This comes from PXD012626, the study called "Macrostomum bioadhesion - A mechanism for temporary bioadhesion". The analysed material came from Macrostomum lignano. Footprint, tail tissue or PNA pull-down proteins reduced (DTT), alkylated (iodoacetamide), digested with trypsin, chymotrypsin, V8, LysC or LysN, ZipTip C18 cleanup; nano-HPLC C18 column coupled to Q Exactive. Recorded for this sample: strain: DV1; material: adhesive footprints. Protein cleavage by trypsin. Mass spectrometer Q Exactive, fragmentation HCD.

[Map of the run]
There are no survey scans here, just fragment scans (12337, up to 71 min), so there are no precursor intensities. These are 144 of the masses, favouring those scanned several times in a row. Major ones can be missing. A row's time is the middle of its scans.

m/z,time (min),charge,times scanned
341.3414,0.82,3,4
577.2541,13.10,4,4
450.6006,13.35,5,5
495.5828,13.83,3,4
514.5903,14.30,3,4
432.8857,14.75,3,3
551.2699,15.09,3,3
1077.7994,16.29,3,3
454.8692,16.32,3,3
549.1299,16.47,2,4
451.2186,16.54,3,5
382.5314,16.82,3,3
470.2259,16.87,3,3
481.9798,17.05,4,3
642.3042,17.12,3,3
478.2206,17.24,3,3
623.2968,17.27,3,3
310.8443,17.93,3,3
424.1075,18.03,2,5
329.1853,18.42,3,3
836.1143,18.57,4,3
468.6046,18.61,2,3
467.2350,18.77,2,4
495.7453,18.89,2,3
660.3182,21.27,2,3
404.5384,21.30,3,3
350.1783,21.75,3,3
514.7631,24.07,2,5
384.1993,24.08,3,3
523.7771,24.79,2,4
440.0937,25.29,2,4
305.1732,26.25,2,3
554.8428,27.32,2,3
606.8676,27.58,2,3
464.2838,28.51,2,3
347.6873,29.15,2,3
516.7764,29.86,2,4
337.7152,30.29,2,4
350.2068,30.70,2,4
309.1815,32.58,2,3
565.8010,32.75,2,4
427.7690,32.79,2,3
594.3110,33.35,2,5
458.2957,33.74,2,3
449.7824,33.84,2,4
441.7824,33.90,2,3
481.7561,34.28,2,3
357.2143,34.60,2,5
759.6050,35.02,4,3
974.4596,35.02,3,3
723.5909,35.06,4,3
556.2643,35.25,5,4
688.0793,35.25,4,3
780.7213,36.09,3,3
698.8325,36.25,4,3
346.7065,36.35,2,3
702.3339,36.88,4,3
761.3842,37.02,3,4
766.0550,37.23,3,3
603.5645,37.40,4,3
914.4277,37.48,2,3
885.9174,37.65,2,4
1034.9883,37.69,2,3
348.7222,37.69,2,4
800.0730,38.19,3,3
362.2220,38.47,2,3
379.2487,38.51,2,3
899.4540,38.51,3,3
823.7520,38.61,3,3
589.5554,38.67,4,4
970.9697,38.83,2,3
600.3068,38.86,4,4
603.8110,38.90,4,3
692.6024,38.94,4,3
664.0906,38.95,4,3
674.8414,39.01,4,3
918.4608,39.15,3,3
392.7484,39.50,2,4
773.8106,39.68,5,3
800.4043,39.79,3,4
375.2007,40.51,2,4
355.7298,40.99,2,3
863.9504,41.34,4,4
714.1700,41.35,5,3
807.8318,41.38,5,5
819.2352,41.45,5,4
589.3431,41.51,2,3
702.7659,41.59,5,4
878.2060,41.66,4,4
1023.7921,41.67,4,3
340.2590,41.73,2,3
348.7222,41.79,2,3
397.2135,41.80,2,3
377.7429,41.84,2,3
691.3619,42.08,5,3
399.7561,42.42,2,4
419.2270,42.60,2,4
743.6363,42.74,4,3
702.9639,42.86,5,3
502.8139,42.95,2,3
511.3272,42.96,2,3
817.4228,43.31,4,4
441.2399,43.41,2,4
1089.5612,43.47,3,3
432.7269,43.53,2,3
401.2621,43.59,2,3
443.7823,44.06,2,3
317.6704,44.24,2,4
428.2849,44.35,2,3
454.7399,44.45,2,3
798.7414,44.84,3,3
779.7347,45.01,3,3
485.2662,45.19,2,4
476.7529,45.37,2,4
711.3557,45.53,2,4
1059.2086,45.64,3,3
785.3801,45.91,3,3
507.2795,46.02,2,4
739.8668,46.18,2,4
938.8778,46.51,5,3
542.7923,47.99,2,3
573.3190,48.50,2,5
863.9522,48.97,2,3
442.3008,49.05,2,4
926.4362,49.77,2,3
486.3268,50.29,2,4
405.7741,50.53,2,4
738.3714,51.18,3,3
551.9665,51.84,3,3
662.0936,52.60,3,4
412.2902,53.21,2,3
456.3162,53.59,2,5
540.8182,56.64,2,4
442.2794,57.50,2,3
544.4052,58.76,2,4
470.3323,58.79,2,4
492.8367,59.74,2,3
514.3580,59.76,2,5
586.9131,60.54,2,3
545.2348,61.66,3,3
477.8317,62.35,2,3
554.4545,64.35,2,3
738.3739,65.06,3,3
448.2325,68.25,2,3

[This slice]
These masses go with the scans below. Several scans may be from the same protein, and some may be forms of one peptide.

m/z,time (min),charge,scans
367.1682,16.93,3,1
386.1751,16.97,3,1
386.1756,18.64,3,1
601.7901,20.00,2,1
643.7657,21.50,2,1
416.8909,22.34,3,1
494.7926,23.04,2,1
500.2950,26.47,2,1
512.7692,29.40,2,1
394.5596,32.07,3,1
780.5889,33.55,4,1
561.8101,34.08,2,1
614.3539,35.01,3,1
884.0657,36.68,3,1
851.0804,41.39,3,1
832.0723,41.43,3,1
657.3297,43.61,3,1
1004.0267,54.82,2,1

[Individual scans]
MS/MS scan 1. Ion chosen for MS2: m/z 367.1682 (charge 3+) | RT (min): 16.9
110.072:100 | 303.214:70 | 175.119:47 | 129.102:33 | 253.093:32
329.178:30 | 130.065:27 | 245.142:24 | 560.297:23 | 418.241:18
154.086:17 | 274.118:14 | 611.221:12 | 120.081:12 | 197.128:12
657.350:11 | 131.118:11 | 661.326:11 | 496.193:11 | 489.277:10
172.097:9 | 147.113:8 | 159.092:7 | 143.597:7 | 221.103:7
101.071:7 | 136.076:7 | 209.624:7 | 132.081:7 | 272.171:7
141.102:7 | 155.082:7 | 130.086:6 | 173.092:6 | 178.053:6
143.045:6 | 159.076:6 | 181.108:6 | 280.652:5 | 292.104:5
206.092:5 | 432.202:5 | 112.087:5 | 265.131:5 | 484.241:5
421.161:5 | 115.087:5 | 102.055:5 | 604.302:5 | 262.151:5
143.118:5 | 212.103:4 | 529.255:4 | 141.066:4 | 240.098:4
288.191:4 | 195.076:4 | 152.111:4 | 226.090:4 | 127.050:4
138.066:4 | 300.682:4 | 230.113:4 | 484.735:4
Best match: HDWGDADKR, probability 99%
Annotated peaks: Imm-H 110.07, y(2) 303.21, y(1) 175.12, b(2) 253.09, y(4)²⁺ 245.14, y(3) 418.24, b(5) 611.22, y(6) 661.33, b(4) 496.19, y(4) 489.28, Imm-W 159.09, y(2)-NH3²⁺ 143.60, y(3)²⁺ 209.62, Imm-R-NH3 112.09, b(3)-H2O 421.16, y(5) 604.30, y(2)²⁺ 152.11, b(2)²⁺ 127.05

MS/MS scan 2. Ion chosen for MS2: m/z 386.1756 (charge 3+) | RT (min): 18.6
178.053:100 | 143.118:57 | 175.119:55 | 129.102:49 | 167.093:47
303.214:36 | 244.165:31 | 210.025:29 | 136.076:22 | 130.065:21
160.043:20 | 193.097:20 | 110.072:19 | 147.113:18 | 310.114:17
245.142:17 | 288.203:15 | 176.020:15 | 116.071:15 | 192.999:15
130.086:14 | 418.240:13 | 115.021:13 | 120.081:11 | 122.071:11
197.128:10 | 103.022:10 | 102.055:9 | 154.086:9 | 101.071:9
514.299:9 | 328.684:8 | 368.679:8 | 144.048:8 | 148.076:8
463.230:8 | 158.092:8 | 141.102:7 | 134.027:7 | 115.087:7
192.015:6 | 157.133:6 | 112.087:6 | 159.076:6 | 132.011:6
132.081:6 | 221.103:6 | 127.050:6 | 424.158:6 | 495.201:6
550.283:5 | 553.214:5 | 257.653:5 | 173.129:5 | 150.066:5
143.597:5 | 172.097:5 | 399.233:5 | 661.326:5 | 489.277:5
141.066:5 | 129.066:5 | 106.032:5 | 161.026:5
Best match: H[Carbamidomethyl]DWGDADKR, probability 35% / [Carbamidomethyl]-HDWGDADKR, probability 35%
The peaks do not settle the modification site.
Annotated peaks (best match): y(1) 175.12, a(1) 167.09, y(2) 303.21, Imm-H 110.07, b(2) 310.11, y(4)²⁺ 245.14, y(3) 418.24, y(1)-NH3 158.09, Imm-R-NH3 112.09, b(4) 553.21, y(2)-NH3²⁺ 143.60, y(6) 661.33, y(4) 489.28

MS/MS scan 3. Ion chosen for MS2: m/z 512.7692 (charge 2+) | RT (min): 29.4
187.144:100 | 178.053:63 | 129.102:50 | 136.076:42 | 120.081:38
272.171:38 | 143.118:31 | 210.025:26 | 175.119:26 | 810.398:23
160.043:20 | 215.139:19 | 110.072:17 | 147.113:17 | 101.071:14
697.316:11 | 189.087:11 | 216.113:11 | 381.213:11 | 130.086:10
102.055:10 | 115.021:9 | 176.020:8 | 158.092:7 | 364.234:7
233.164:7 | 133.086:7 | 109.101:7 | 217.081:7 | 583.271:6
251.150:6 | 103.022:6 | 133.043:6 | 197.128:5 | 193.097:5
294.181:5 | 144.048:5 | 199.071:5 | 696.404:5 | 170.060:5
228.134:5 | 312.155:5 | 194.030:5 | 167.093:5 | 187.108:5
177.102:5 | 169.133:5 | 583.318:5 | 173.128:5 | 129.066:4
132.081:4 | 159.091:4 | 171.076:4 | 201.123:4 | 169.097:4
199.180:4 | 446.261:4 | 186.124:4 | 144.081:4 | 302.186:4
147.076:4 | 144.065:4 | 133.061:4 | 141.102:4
Best match: TIINSDSFK, probability 99%
Annotated peaks: a(2) 187.14, y(1)-H2O 129.10, Imm-F 120.08, y(7) 810.40, b(2) 215.14, y(1) 147.11, y(6) 697.32, y(3) 381.21, y(1)-NH3 130.09, y(5) 583.27, b(2)-H2O 197.13, y(2) 294.18

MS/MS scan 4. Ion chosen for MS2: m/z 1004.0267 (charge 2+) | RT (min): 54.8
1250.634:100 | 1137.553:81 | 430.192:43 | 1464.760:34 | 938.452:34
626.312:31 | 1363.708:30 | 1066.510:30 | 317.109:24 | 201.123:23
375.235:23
Best match: LSNDLTILAQSFAEELSR, probability 99%
Annotated peaks: y(11) 1250.63, y(10) 1137.55, b(4) 430.19, y(13) 1464.76, y(8) 938.45, b(6)-H2O 626.31, y(12) 1363.71, y(9) 1066.51, SND internal 317.11, b(2) 201.12, y(3) 375.24

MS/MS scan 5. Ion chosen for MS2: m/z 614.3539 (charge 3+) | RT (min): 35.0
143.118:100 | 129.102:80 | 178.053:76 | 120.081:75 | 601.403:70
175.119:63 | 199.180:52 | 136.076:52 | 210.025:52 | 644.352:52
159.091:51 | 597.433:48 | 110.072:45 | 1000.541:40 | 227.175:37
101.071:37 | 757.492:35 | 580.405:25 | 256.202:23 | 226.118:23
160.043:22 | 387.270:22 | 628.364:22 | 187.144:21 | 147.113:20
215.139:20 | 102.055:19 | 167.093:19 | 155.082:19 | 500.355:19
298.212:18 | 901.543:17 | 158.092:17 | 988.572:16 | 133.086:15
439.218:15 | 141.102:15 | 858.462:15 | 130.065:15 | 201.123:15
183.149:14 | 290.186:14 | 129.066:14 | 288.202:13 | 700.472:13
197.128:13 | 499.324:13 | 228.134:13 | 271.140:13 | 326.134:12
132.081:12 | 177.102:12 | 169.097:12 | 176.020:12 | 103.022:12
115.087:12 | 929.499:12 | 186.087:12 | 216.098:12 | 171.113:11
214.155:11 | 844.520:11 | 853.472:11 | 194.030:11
Best match: KTVGIEPGASGSGVTLVLR, probability 99%
Annotated peaks: y(5) 601.40, y(1) 175.12, y(7) 757.49, PGA internal 226.12, y(3) 387.27, b(6) 628.36, Imm-E 102.06, y(4) 500.36, y(9) 901.54, y(1)-NH3 158.09, y(10) 988.57, y(2) 288.20, y(6) 700.47, b(5) 499.32, GAS internal 216.10, y(8) 844.52, b(9) 853.47

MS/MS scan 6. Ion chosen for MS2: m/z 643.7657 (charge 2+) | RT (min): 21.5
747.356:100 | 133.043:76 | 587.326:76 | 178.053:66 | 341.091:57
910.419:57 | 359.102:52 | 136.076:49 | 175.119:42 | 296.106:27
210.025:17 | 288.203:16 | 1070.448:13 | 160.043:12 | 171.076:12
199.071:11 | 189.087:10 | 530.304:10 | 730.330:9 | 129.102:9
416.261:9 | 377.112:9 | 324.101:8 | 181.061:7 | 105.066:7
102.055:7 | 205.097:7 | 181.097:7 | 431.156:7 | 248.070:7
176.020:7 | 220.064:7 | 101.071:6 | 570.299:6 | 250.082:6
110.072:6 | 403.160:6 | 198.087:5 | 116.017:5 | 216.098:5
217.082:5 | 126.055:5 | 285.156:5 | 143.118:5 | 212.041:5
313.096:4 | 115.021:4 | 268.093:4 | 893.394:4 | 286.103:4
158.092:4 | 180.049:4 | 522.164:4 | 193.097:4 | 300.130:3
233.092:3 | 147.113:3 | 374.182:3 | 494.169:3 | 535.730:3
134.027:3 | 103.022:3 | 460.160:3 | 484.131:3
Best match: ESC[Carbamidomethyl]YC[Carbamidomethyl]GNQIR, probability 99%
Annotated peaks: y(6) 747.36, Imm-C(cam) 133.04, y(5) 587.33, y(7) 910.42, b(3)-H2O 359.10, Imm-Y 136.08, y(1) 175.12, C[Carbamidomethyl]Y-CO internal 296.11, y(2) 288.20, y(8) 1070.45, b(2)-H2O 199.07, a(2) 189.09, y(4) 530.30, y(6)-NH3 730.33, y(3) 416.26, b(3) 377.11, C[Carbamidomethyl]Y internal 324.10, a(1) 102.06, SC[Carbamidomethyl] internal 248.07, Imm-Q 101.07, y(5)-NH3 570.30, b(2) 217.08, y(7)-NH3 893.39, y(1)-NH3 158.09, b(4)-H2O 522.16, GNQ internal 300.13, y(6)²⁺ 374.18, y(8)²⁺ 535.73, C[Carbamidomethyl]GNQ internal 460.16, C[Carbamidomethyl]YC[Carbamidomethyl] internal 484.13

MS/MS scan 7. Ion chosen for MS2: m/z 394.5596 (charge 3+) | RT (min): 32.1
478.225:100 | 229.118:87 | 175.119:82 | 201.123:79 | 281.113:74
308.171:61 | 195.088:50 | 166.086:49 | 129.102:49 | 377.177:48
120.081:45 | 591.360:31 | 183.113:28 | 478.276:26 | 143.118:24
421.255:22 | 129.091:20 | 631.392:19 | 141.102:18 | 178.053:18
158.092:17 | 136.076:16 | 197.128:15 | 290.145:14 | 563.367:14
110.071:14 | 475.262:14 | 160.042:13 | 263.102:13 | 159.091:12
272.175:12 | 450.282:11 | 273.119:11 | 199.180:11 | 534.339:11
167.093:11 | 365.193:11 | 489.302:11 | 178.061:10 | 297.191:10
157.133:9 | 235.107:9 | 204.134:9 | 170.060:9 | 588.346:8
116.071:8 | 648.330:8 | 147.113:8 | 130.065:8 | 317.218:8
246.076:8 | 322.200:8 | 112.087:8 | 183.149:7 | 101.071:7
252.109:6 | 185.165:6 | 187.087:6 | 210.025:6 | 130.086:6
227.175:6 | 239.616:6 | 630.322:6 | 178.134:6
Best match: GHLLLGITSDR, probability 99%
Annotated peaks: y(4) 478.23, y(1) 175.12, b(3) 308.17, b(2) 195.09, y(3) 377.18, b(6) 591.36, b(4) 421.26, y(1)-NH3 158.09, y(2) 290.15, a(6) 563.37, Imm-H 110.07, y(2)-NH3 273.12, b(5) 534.34, a(2) 167.09, y(6) 648.33, Imm-R-NH3 112.09, y(4)²⁺ 239.62, y(6)-H2O 630.32

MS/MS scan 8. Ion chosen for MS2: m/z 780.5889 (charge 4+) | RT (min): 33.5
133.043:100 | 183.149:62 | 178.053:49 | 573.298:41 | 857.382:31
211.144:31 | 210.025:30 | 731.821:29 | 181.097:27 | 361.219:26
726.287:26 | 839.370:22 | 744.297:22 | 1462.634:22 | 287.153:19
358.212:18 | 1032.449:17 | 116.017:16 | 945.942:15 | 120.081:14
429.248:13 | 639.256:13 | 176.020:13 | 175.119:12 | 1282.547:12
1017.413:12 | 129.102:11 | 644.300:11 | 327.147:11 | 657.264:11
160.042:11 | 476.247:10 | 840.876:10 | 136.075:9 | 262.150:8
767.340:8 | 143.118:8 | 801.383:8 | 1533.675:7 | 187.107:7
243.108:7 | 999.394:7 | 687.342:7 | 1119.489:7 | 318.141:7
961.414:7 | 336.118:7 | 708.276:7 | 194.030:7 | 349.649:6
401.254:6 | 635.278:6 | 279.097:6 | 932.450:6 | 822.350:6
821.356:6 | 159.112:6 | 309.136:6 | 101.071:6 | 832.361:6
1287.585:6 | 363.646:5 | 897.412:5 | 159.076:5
Best match: REVM[Oxidation]Q[Deamidated]C[Carbamidomethyl]SLC[Carbamidomethyl]PIFAPMYSAC[Carbamidomethyl]NNPDVSR, probability 45% / REVM[Oxidation]QC[Carbamidomethyl]SLC[Carbamidomethyl]PIFAPMYSAC[Carbamidomethyl]NNPDVSR as its M+1 isotope, probability 20% / REVMQC[Carbamidomethyl]SLC[Carbamidomethyl]PIFAPM[Oxidation]YSAC[Carbamidomethyl]NNPDVSR as its M+1 isotope, probability 15% / REVMQC[Carbamidomethyl]SLC[Carbamidomethyl]PIFAP[Oxidation]MYSAC[Carbamidomethyl]NNPDVSR as its M+1 isotope, probability 5%
Annotated peaks (best match): Imm-C(cam) 133.04, y(5) 573.30, y(3) 361.22, y(5)²⁺ 287.15, PIF internal 358.21, y(9) 1032.45, Imm-F 120.08, PIFA internal 429.25, y(1) 175.12, y(11) 1282.55, y(4) 476.25, Imm-Y 136.08, y(2) 262.15, y(7) 801.38, y(6) 687.34, y(10) 1119.49, y(8) 961.41

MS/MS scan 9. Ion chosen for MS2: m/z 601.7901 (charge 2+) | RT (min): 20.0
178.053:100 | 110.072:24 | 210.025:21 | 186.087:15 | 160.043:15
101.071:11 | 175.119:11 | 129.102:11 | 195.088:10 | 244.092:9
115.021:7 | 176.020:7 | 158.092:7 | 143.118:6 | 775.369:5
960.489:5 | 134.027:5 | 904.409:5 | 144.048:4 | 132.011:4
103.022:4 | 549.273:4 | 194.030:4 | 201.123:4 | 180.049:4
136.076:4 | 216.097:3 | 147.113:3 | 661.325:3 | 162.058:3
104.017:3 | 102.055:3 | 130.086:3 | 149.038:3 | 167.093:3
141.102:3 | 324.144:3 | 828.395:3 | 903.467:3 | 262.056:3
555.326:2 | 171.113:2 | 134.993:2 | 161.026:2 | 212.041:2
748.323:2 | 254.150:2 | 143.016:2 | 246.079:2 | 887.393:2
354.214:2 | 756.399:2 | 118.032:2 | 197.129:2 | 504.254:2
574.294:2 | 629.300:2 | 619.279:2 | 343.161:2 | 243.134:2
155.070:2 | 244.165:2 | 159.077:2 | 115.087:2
Best match: [Carbamidomethyl]-AGLENSAEAQR, probability 70%
Annotated peaks: b(2) 186.09, a(1) 101.07, y(1) 175.12, a(2) 158.09, y(7) 775.37, y(8) 904.41, y(6) 661.33, Imm-E 102.06, y(8)-NH3 887.39, y(5) 574.29

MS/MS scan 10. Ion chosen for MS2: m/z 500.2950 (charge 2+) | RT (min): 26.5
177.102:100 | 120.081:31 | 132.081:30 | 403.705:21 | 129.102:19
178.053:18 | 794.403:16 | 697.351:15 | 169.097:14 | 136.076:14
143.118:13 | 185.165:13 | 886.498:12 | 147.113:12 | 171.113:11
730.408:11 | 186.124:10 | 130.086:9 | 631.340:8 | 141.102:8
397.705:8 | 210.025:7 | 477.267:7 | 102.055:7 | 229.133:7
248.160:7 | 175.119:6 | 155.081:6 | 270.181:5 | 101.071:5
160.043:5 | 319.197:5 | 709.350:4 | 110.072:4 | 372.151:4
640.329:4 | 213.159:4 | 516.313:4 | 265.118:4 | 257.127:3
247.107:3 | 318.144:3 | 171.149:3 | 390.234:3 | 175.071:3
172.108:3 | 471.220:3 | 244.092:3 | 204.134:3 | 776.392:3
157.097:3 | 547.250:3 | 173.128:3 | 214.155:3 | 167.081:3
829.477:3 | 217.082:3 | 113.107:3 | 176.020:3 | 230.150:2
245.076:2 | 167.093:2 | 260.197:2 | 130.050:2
Best match: IGVVDQQIK, probability 99%
Annotated peaks: y(1)-H2O 129.10, a(2) 143.12, y(8) 886.50, y(1) 147.11, b(2) 171.11, y(6) 730.41, y(1)-NH3 130.09, y(5) 631.34, b(3) 270.18, Imm-Q 101.07, y(4) 516.31, y(7) 829.48, y(2) 260.20

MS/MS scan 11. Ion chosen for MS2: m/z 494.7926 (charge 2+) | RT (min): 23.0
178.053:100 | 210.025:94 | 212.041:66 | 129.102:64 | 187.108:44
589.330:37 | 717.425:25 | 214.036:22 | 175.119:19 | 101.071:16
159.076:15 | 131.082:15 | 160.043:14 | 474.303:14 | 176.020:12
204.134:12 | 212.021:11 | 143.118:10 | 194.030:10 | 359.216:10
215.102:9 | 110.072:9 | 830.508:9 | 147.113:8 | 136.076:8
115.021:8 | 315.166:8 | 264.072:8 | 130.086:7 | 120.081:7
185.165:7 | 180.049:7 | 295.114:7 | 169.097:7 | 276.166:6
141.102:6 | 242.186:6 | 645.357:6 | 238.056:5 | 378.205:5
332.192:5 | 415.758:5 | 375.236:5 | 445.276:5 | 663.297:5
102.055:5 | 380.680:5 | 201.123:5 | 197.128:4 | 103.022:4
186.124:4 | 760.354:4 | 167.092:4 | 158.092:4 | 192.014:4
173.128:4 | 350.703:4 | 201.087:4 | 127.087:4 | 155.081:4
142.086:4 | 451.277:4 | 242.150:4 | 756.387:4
Best match: SALKDVVTR, probability 99%
Annotated peaks: y(5) 589.33, y(6) 717.43, y(1) 175.12, b(2) 159.08, a(2) 131.08, y(4) 474.30, y(6)²⁺ 359.22, y(7) 830.51, y(2) 276.17, y(7)²⁺ 415.76, y(3) 375.24, y(1)-NH3 158.09, y(6)-NH3²⁺ 350.70, y(8)²⁺ 451.28

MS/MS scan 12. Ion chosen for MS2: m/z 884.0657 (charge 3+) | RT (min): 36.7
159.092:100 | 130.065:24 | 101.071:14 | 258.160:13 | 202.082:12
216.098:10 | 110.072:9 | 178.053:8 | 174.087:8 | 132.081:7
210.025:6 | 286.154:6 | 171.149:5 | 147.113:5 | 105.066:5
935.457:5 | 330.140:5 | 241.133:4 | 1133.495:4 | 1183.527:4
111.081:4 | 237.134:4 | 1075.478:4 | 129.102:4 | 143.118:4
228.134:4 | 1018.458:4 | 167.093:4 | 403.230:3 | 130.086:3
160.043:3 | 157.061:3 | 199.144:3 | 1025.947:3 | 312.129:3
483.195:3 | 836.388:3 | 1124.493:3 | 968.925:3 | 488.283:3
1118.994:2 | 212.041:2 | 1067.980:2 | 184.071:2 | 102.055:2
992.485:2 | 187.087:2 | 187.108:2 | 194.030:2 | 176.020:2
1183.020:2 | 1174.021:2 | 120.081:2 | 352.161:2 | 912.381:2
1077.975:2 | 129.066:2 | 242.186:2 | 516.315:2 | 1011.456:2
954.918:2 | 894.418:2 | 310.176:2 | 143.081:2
Best match: unassigned

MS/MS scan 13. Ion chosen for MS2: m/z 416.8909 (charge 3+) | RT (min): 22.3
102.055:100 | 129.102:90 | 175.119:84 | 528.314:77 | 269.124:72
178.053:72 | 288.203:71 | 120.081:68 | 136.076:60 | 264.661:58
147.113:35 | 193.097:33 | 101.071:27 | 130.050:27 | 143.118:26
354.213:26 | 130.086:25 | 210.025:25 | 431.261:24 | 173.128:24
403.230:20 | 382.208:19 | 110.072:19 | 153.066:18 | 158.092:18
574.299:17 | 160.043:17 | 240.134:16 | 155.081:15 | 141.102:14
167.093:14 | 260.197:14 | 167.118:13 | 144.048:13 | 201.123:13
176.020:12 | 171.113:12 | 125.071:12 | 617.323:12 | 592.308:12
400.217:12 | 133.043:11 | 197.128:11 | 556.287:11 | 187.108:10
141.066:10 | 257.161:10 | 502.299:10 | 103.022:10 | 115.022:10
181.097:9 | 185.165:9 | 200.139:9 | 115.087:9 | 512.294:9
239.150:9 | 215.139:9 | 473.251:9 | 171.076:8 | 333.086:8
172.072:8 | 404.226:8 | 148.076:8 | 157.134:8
Best match: KQFSTEPGNLK, probability 99%
Annotated peaks: Imm-E 102.06, y(1)-H2O 129.10, y(5) 528.31, PGN internal 269.12, b(2)-H2O²⁺ 120.08, y(5)²⁺ 264.66, y(1) 147.11, Imm-Q 101.07, y(1)-NH3 130.09, y(4) 431.26, PGNL internal 382.21, b(5)-H2O 574.30, b(2)-NH3 240.13, y(2) 260.20, b(5) 592.31, b(2) 257.16, b(2)-H2O 239.15, b(4)-H2O 473.25, b(3) 404.23

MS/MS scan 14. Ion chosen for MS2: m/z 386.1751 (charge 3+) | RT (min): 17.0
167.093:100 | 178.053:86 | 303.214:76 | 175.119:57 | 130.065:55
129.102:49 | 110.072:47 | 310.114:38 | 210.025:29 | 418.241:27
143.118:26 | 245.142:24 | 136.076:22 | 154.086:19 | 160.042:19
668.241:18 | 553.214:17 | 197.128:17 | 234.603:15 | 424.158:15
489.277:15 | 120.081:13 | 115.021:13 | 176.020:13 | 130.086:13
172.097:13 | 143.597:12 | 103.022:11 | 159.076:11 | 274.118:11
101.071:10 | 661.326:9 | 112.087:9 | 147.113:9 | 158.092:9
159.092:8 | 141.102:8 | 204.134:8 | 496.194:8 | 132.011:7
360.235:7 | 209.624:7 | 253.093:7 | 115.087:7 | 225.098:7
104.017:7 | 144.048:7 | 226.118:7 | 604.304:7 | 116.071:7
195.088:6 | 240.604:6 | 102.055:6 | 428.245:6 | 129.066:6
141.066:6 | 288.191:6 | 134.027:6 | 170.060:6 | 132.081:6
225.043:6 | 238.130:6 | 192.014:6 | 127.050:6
Relative to scan 1, the neutral mass is about 57.02 Da heavier. The peaks in common include scan 1's y(1), y(2), y(3), y(3)²⁺, y(4), y(4)²⁺, y(5) and y(6). Moved by the same mass: scan 1's b(2) to 310.11, b(4) to 553.21, b(5) to 668.24.
Best match: H[Carbamidomethyl]DWGDADKR, probability 50% / [Carbamidomethyl]-HDWGDADKR, probability 20%
The peaks do not settle the modification site.
Annotated peaks (best match): a(1) 167.09, y(2) 303.21, y(1) 175.12, Imm-H 110.07, b(2) 310.11, y(3) 418.24, y(4)²⁺ 245.14, b(5) 668.24, b(4) 553.21, y(4) 489.28, y(2)-NH3²⁺ 143.60, y(6) 661.33, Imm-R-NH3 112.09, y(1)-NH3 158.09, Imm-W 159.09, b(3) 496.19, y(3)²⁺ 209.62, y(5) 604.30

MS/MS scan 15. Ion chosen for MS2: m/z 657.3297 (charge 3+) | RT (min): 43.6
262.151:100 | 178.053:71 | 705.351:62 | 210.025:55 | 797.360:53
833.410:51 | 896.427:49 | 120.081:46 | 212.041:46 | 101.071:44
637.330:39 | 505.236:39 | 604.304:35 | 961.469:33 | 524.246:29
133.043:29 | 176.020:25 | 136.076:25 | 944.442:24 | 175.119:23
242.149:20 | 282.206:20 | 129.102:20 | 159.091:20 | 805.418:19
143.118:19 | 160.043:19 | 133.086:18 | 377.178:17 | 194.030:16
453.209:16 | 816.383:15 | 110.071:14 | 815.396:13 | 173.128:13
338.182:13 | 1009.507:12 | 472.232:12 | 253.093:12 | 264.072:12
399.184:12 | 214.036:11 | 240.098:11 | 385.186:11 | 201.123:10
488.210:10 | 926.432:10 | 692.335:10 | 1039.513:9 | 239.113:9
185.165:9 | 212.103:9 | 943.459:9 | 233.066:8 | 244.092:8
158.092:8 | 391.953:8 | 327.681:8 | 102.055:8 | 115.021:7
Best match: SLHDALC[Carbamidomethyl]VLQQTVQDSR, probability 99%
Annotated peaks: y(2) 262.15, y(6) 705.35, b(7) 797.36, y(7) 833.41, b(8) 896.43, Imm-Q 101.07, b(6) 637.33, y(4) 505.24, y(5) 604.30, y(8) 961.47, b(5) 524.25, Imm-C(cam) 133.04, y(8)-NH3 944.44, y(1) 175.12, LQ internal 242.15, y(3) 377.18, b(4) 453.21, y(7)-NH3 816.38, Imm-H 110.07, y(7)-H2O 815.40, a(2) 173.13, b(3) 338.18, b(9) 1009.51, y(8)-H2O²⁺ 472.23, HD internal 253.09, b(7)²⁺ 399.18, b(2) 201.12, y(4)-NH3 488.21, y(8)-H2O 943.46, QD internal 244.09, y(1)-NH3 158.09

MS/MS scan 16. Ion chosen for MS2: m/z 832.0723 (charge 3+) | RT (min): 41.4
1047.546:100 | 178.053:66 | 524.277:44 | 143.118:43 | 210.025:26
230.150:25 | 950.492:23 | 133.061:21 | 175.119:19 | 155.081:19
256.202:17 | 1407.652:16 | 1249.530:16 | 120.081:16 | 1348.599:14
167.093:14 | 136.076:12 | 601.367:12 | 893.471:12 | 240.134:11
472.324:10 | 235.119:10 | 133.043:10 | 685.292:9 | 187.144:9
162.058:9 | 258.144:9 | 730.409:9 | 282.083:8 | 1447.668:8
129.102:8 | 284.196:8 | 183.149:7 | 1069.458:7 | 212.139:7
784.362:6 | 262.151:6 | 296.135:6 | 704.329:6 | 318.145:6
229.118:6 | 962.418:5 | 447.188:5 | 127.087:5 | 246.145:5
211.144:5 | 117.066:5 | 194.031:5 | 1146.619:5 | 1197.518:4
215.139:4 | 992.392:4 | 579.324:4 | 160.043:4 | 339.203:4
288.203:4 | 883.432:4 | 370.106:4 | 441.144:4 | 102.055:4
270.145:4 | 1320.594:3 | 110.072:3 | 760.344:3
Best match: GSIC[Carbamidomethyl]FPHYGTEVVPGYEEALIR, probability 99%
Annotated peaks: y(9) 1047.55, y(9)²⁺ 524.28, a(3) 230.15, y(8) 950.49, y(1) 175.12, PG internal 155.08, b(11) 1249.53, Imm-F 120.08, b(12) 1348.60, Imm-Y 136.08, y(5) 601.37, y(7) 893.47, b(3)-H2O 240.13, y(4) 472.32, PH internal 235.12, Imm-C(cam) 133.04, PHYGTE internal 685.29, b(3) 258.14, y(6) 730.41, b(13) 1447.67, PGY internal 318.15, EV internal 229.12, b(8) 962.42, PGYE internal 447.19, PG-CO internal 127.09, a(2) 117.07, y(10) 1146.62, y(2) 288.20, Imm-E 102.06, Imm-H 110.07

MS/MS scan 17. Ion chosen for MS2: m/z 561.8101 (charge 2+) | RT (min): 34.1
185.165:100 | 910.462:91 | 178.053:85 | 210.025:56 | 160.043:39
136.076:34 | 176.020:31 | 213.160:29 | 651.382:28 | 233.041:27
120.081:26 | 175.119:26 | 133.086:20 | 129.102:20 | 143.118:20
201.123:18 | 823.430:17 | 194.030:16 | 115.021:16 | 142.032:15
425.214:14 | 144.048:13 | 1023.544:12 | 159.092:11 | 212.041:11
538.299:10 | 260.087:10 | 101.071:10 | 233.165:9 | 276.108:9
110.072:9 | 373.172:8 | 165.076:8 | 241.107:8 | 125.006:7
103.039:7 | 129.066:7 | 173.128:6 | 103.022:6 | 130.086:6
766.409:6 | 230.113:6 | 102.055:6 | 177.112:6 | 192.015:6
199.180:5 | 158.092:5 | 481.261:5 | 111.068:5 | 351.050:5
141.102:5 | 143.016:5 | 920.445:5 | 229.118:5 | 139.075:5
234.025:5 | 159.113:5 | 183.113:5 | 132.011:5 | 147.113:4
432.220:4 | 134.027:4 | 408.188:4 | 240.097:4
Best match: VLSGDLISYR, probability 99%
Annotated peaks: a(2) 185.17, y(8) 910.46, Imm-Y 136.08, b(2) 213.16, y(5) 651.38, y(1) 175.12, y(7) 823.43, y(3) 425.21, y(9) 1023.54, y(4) 538.30, SGD internal 260.09, LSGD internal 373.17, y(6) 766.41, y(1)-NH3 158.09, y(3)-NH3 408.19

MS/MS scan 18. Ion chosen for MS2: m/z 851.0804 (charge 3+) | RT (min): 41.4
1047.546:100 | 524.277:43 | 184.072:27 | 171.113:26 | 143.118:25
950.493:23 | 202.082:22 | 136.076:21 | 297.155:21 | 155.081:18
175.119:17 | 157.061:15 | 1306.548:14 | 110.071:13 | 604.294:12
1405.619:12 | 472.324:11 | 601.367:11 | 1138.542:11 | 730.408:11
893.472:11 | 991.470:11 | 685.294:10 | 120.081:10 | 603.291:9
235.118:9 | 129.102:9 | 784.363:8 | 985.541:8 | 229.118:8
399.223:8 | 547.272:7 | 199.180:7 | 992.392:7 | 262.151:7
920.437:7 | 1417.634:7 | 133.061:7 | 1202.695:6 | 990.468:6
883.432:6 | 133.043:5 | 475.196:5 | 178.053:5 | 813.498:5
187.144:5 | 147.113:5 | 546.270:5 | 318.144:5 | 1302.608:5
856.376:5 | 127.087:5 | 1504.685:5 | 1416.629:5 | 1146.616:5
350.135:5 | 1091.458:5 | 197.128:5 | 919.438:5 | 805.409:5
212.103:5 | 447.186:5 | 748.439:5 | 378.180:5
Against scan 16, this peptide measures about 57.02 Da heavier. Shared peaks include scan 16's y(4), y(5), y(6), y(7), y(8), y(9), y(9)²⁺ and y(10). Moved by the same mass: scan 16's b(11) to 1306.55 (b(12) here), b(12) to 1405.62 (b(13) here), b(13) to 1504.69 (b(14) here).
Best match: GGSIC[Carbamidomethyl]FPHYGTEVVPGYEEALIR, probability 99%
Annotated peaks: y(9) 1047.55, y(9)²⁺ 524.28, b(3)-H2O 184.07, y(8) 950.49, b(3) 202.08, Imm-Y 136.08, b(4)-H2O 297.16, PG internal 155.08, y(1) 175.12, b(12) 1306.55, Imm-H 110.07, b(13) 1405.62, y(4) 472.32, y(5) 601.37, y(6) 730.41, y(7) 893.47, PHYGTE internal 685.29, Imm-F 120.08, PH internal 235.12, EV internal 229.12, Imm-C(cam) 133.04, b(5) 475.20, PGY internal 318.14, b(8) 856.38, PG-CO internal 127.09, b(14) 1504.69, y(10) 1146.62, GYE internal 350.14, VP internal 197.13, PGYE internal 447.19

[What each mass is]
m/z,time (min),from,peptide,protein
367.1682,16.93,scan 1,HDWGDADKR,FZ domain-containing protein (A0A267GLR0)
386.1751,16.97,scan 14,H[Carbamidomethyl]DWGDADKR (uncertain),"FZ domain-containing protein (A0A267GLR0), if the peptide is right"
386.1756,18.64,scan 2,H[Carbamidomethyl]DWGDADKR (only a guess),"FZ domain-containing protein (A0A267GLR0), if the peptide is right"
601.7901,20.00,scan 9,[Carbamidomethyl]-AGLENSAEAQR (uncertain),"Golgi-associated plant pathogenesis-related protein 1 (A0A267EIY9), if the peptide is right"
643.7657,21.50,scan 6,ESC[Carbamidomethyl]YC[Carbamidomethyl]GNQIR,WSC domain-containing protein (A0A267GHV5)
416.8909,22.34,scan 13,KQFSTEPGNLK,Large ribosomal subunit protein eL28 (A0A267FQU9)
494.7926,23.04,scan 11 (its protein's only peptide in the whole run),SALKDVVTR,Large ribosomal subunit protein eL31 (A0A267GV10) (rests on one peptide)
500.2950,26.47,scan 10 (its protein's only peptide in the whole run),IGVVDQQIK,Doublecortin domain-containing protein (A0A1I8JH67) (rests on one peptide)
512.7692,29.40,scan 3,TIINSDSFK,Cubilin (A0A267F135)
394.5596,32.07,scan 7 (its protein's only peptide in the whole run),GHLLLGITSDR,Uncharacterized protein (A0A267GDQ4) (rests on one peptide)
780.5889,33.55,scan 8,REVM[Oxidation]Q[Deamidated]C[Carbamidomethyl]SLC[Carbamidomethyl]PIFAPMYSAC[Carbamidomethyl]NNPDVSR (modification uncertain),FZ domain-containing protein (A0A267GLR0)
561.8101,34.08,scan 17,VLSGDLISYR,Cubilin (A0A267F135)
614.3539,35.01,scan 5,KTVGIEPGASGSGVTLVLR,Large ribosomal subunit protein eL28 (A0A267FQU9)
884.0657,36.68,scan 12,unknown,-
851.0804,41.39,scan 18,GGSIC[Carbamidomethyl]FPHYGTEVVPGYEEALIR,FZ domain-containing protein (A0A267GLR0)
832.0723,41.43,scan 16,GSIC[Carbamidomethyl]FPHYGTEVVPGYEEALIR,FZ domain-containing protein (A0A267GLR0)
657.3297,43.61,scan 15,SLHDALC[Carbamidomethyl]VLQQTVQDSR,Uncharacterized protein (A0A267GUD8)
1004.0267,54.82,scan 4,LSNDLTILAQSFAEELSR,Golgi-associated plant pathogenesis-related protein 1 (A0A267EIY9)

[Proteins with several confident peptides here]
- Scans 1, 8, 16 and 18: 4 peptides of FZ domain-containing protein (BOX15_Mlig014020g1, A0A267GLR0). These scans cover residues 24-46 and 84-117 of its 122 residues. Scans 2 and 14 may belong here too.
- Scans 3 and 17: 2 peptides of Cubilin (BOX15_Mlig033701g1, A0A267F135). These scans cover residues 2262-2270 and 5172-5181 of its 5869 residues.
- Scans 5 and 13: 2 peptides of Large ribosomal subunit protein eL28 (BOX15_Mlig017654g1, A0A267FQU9). These scans cover residues 26-36 and 50-68 of its 131 residues.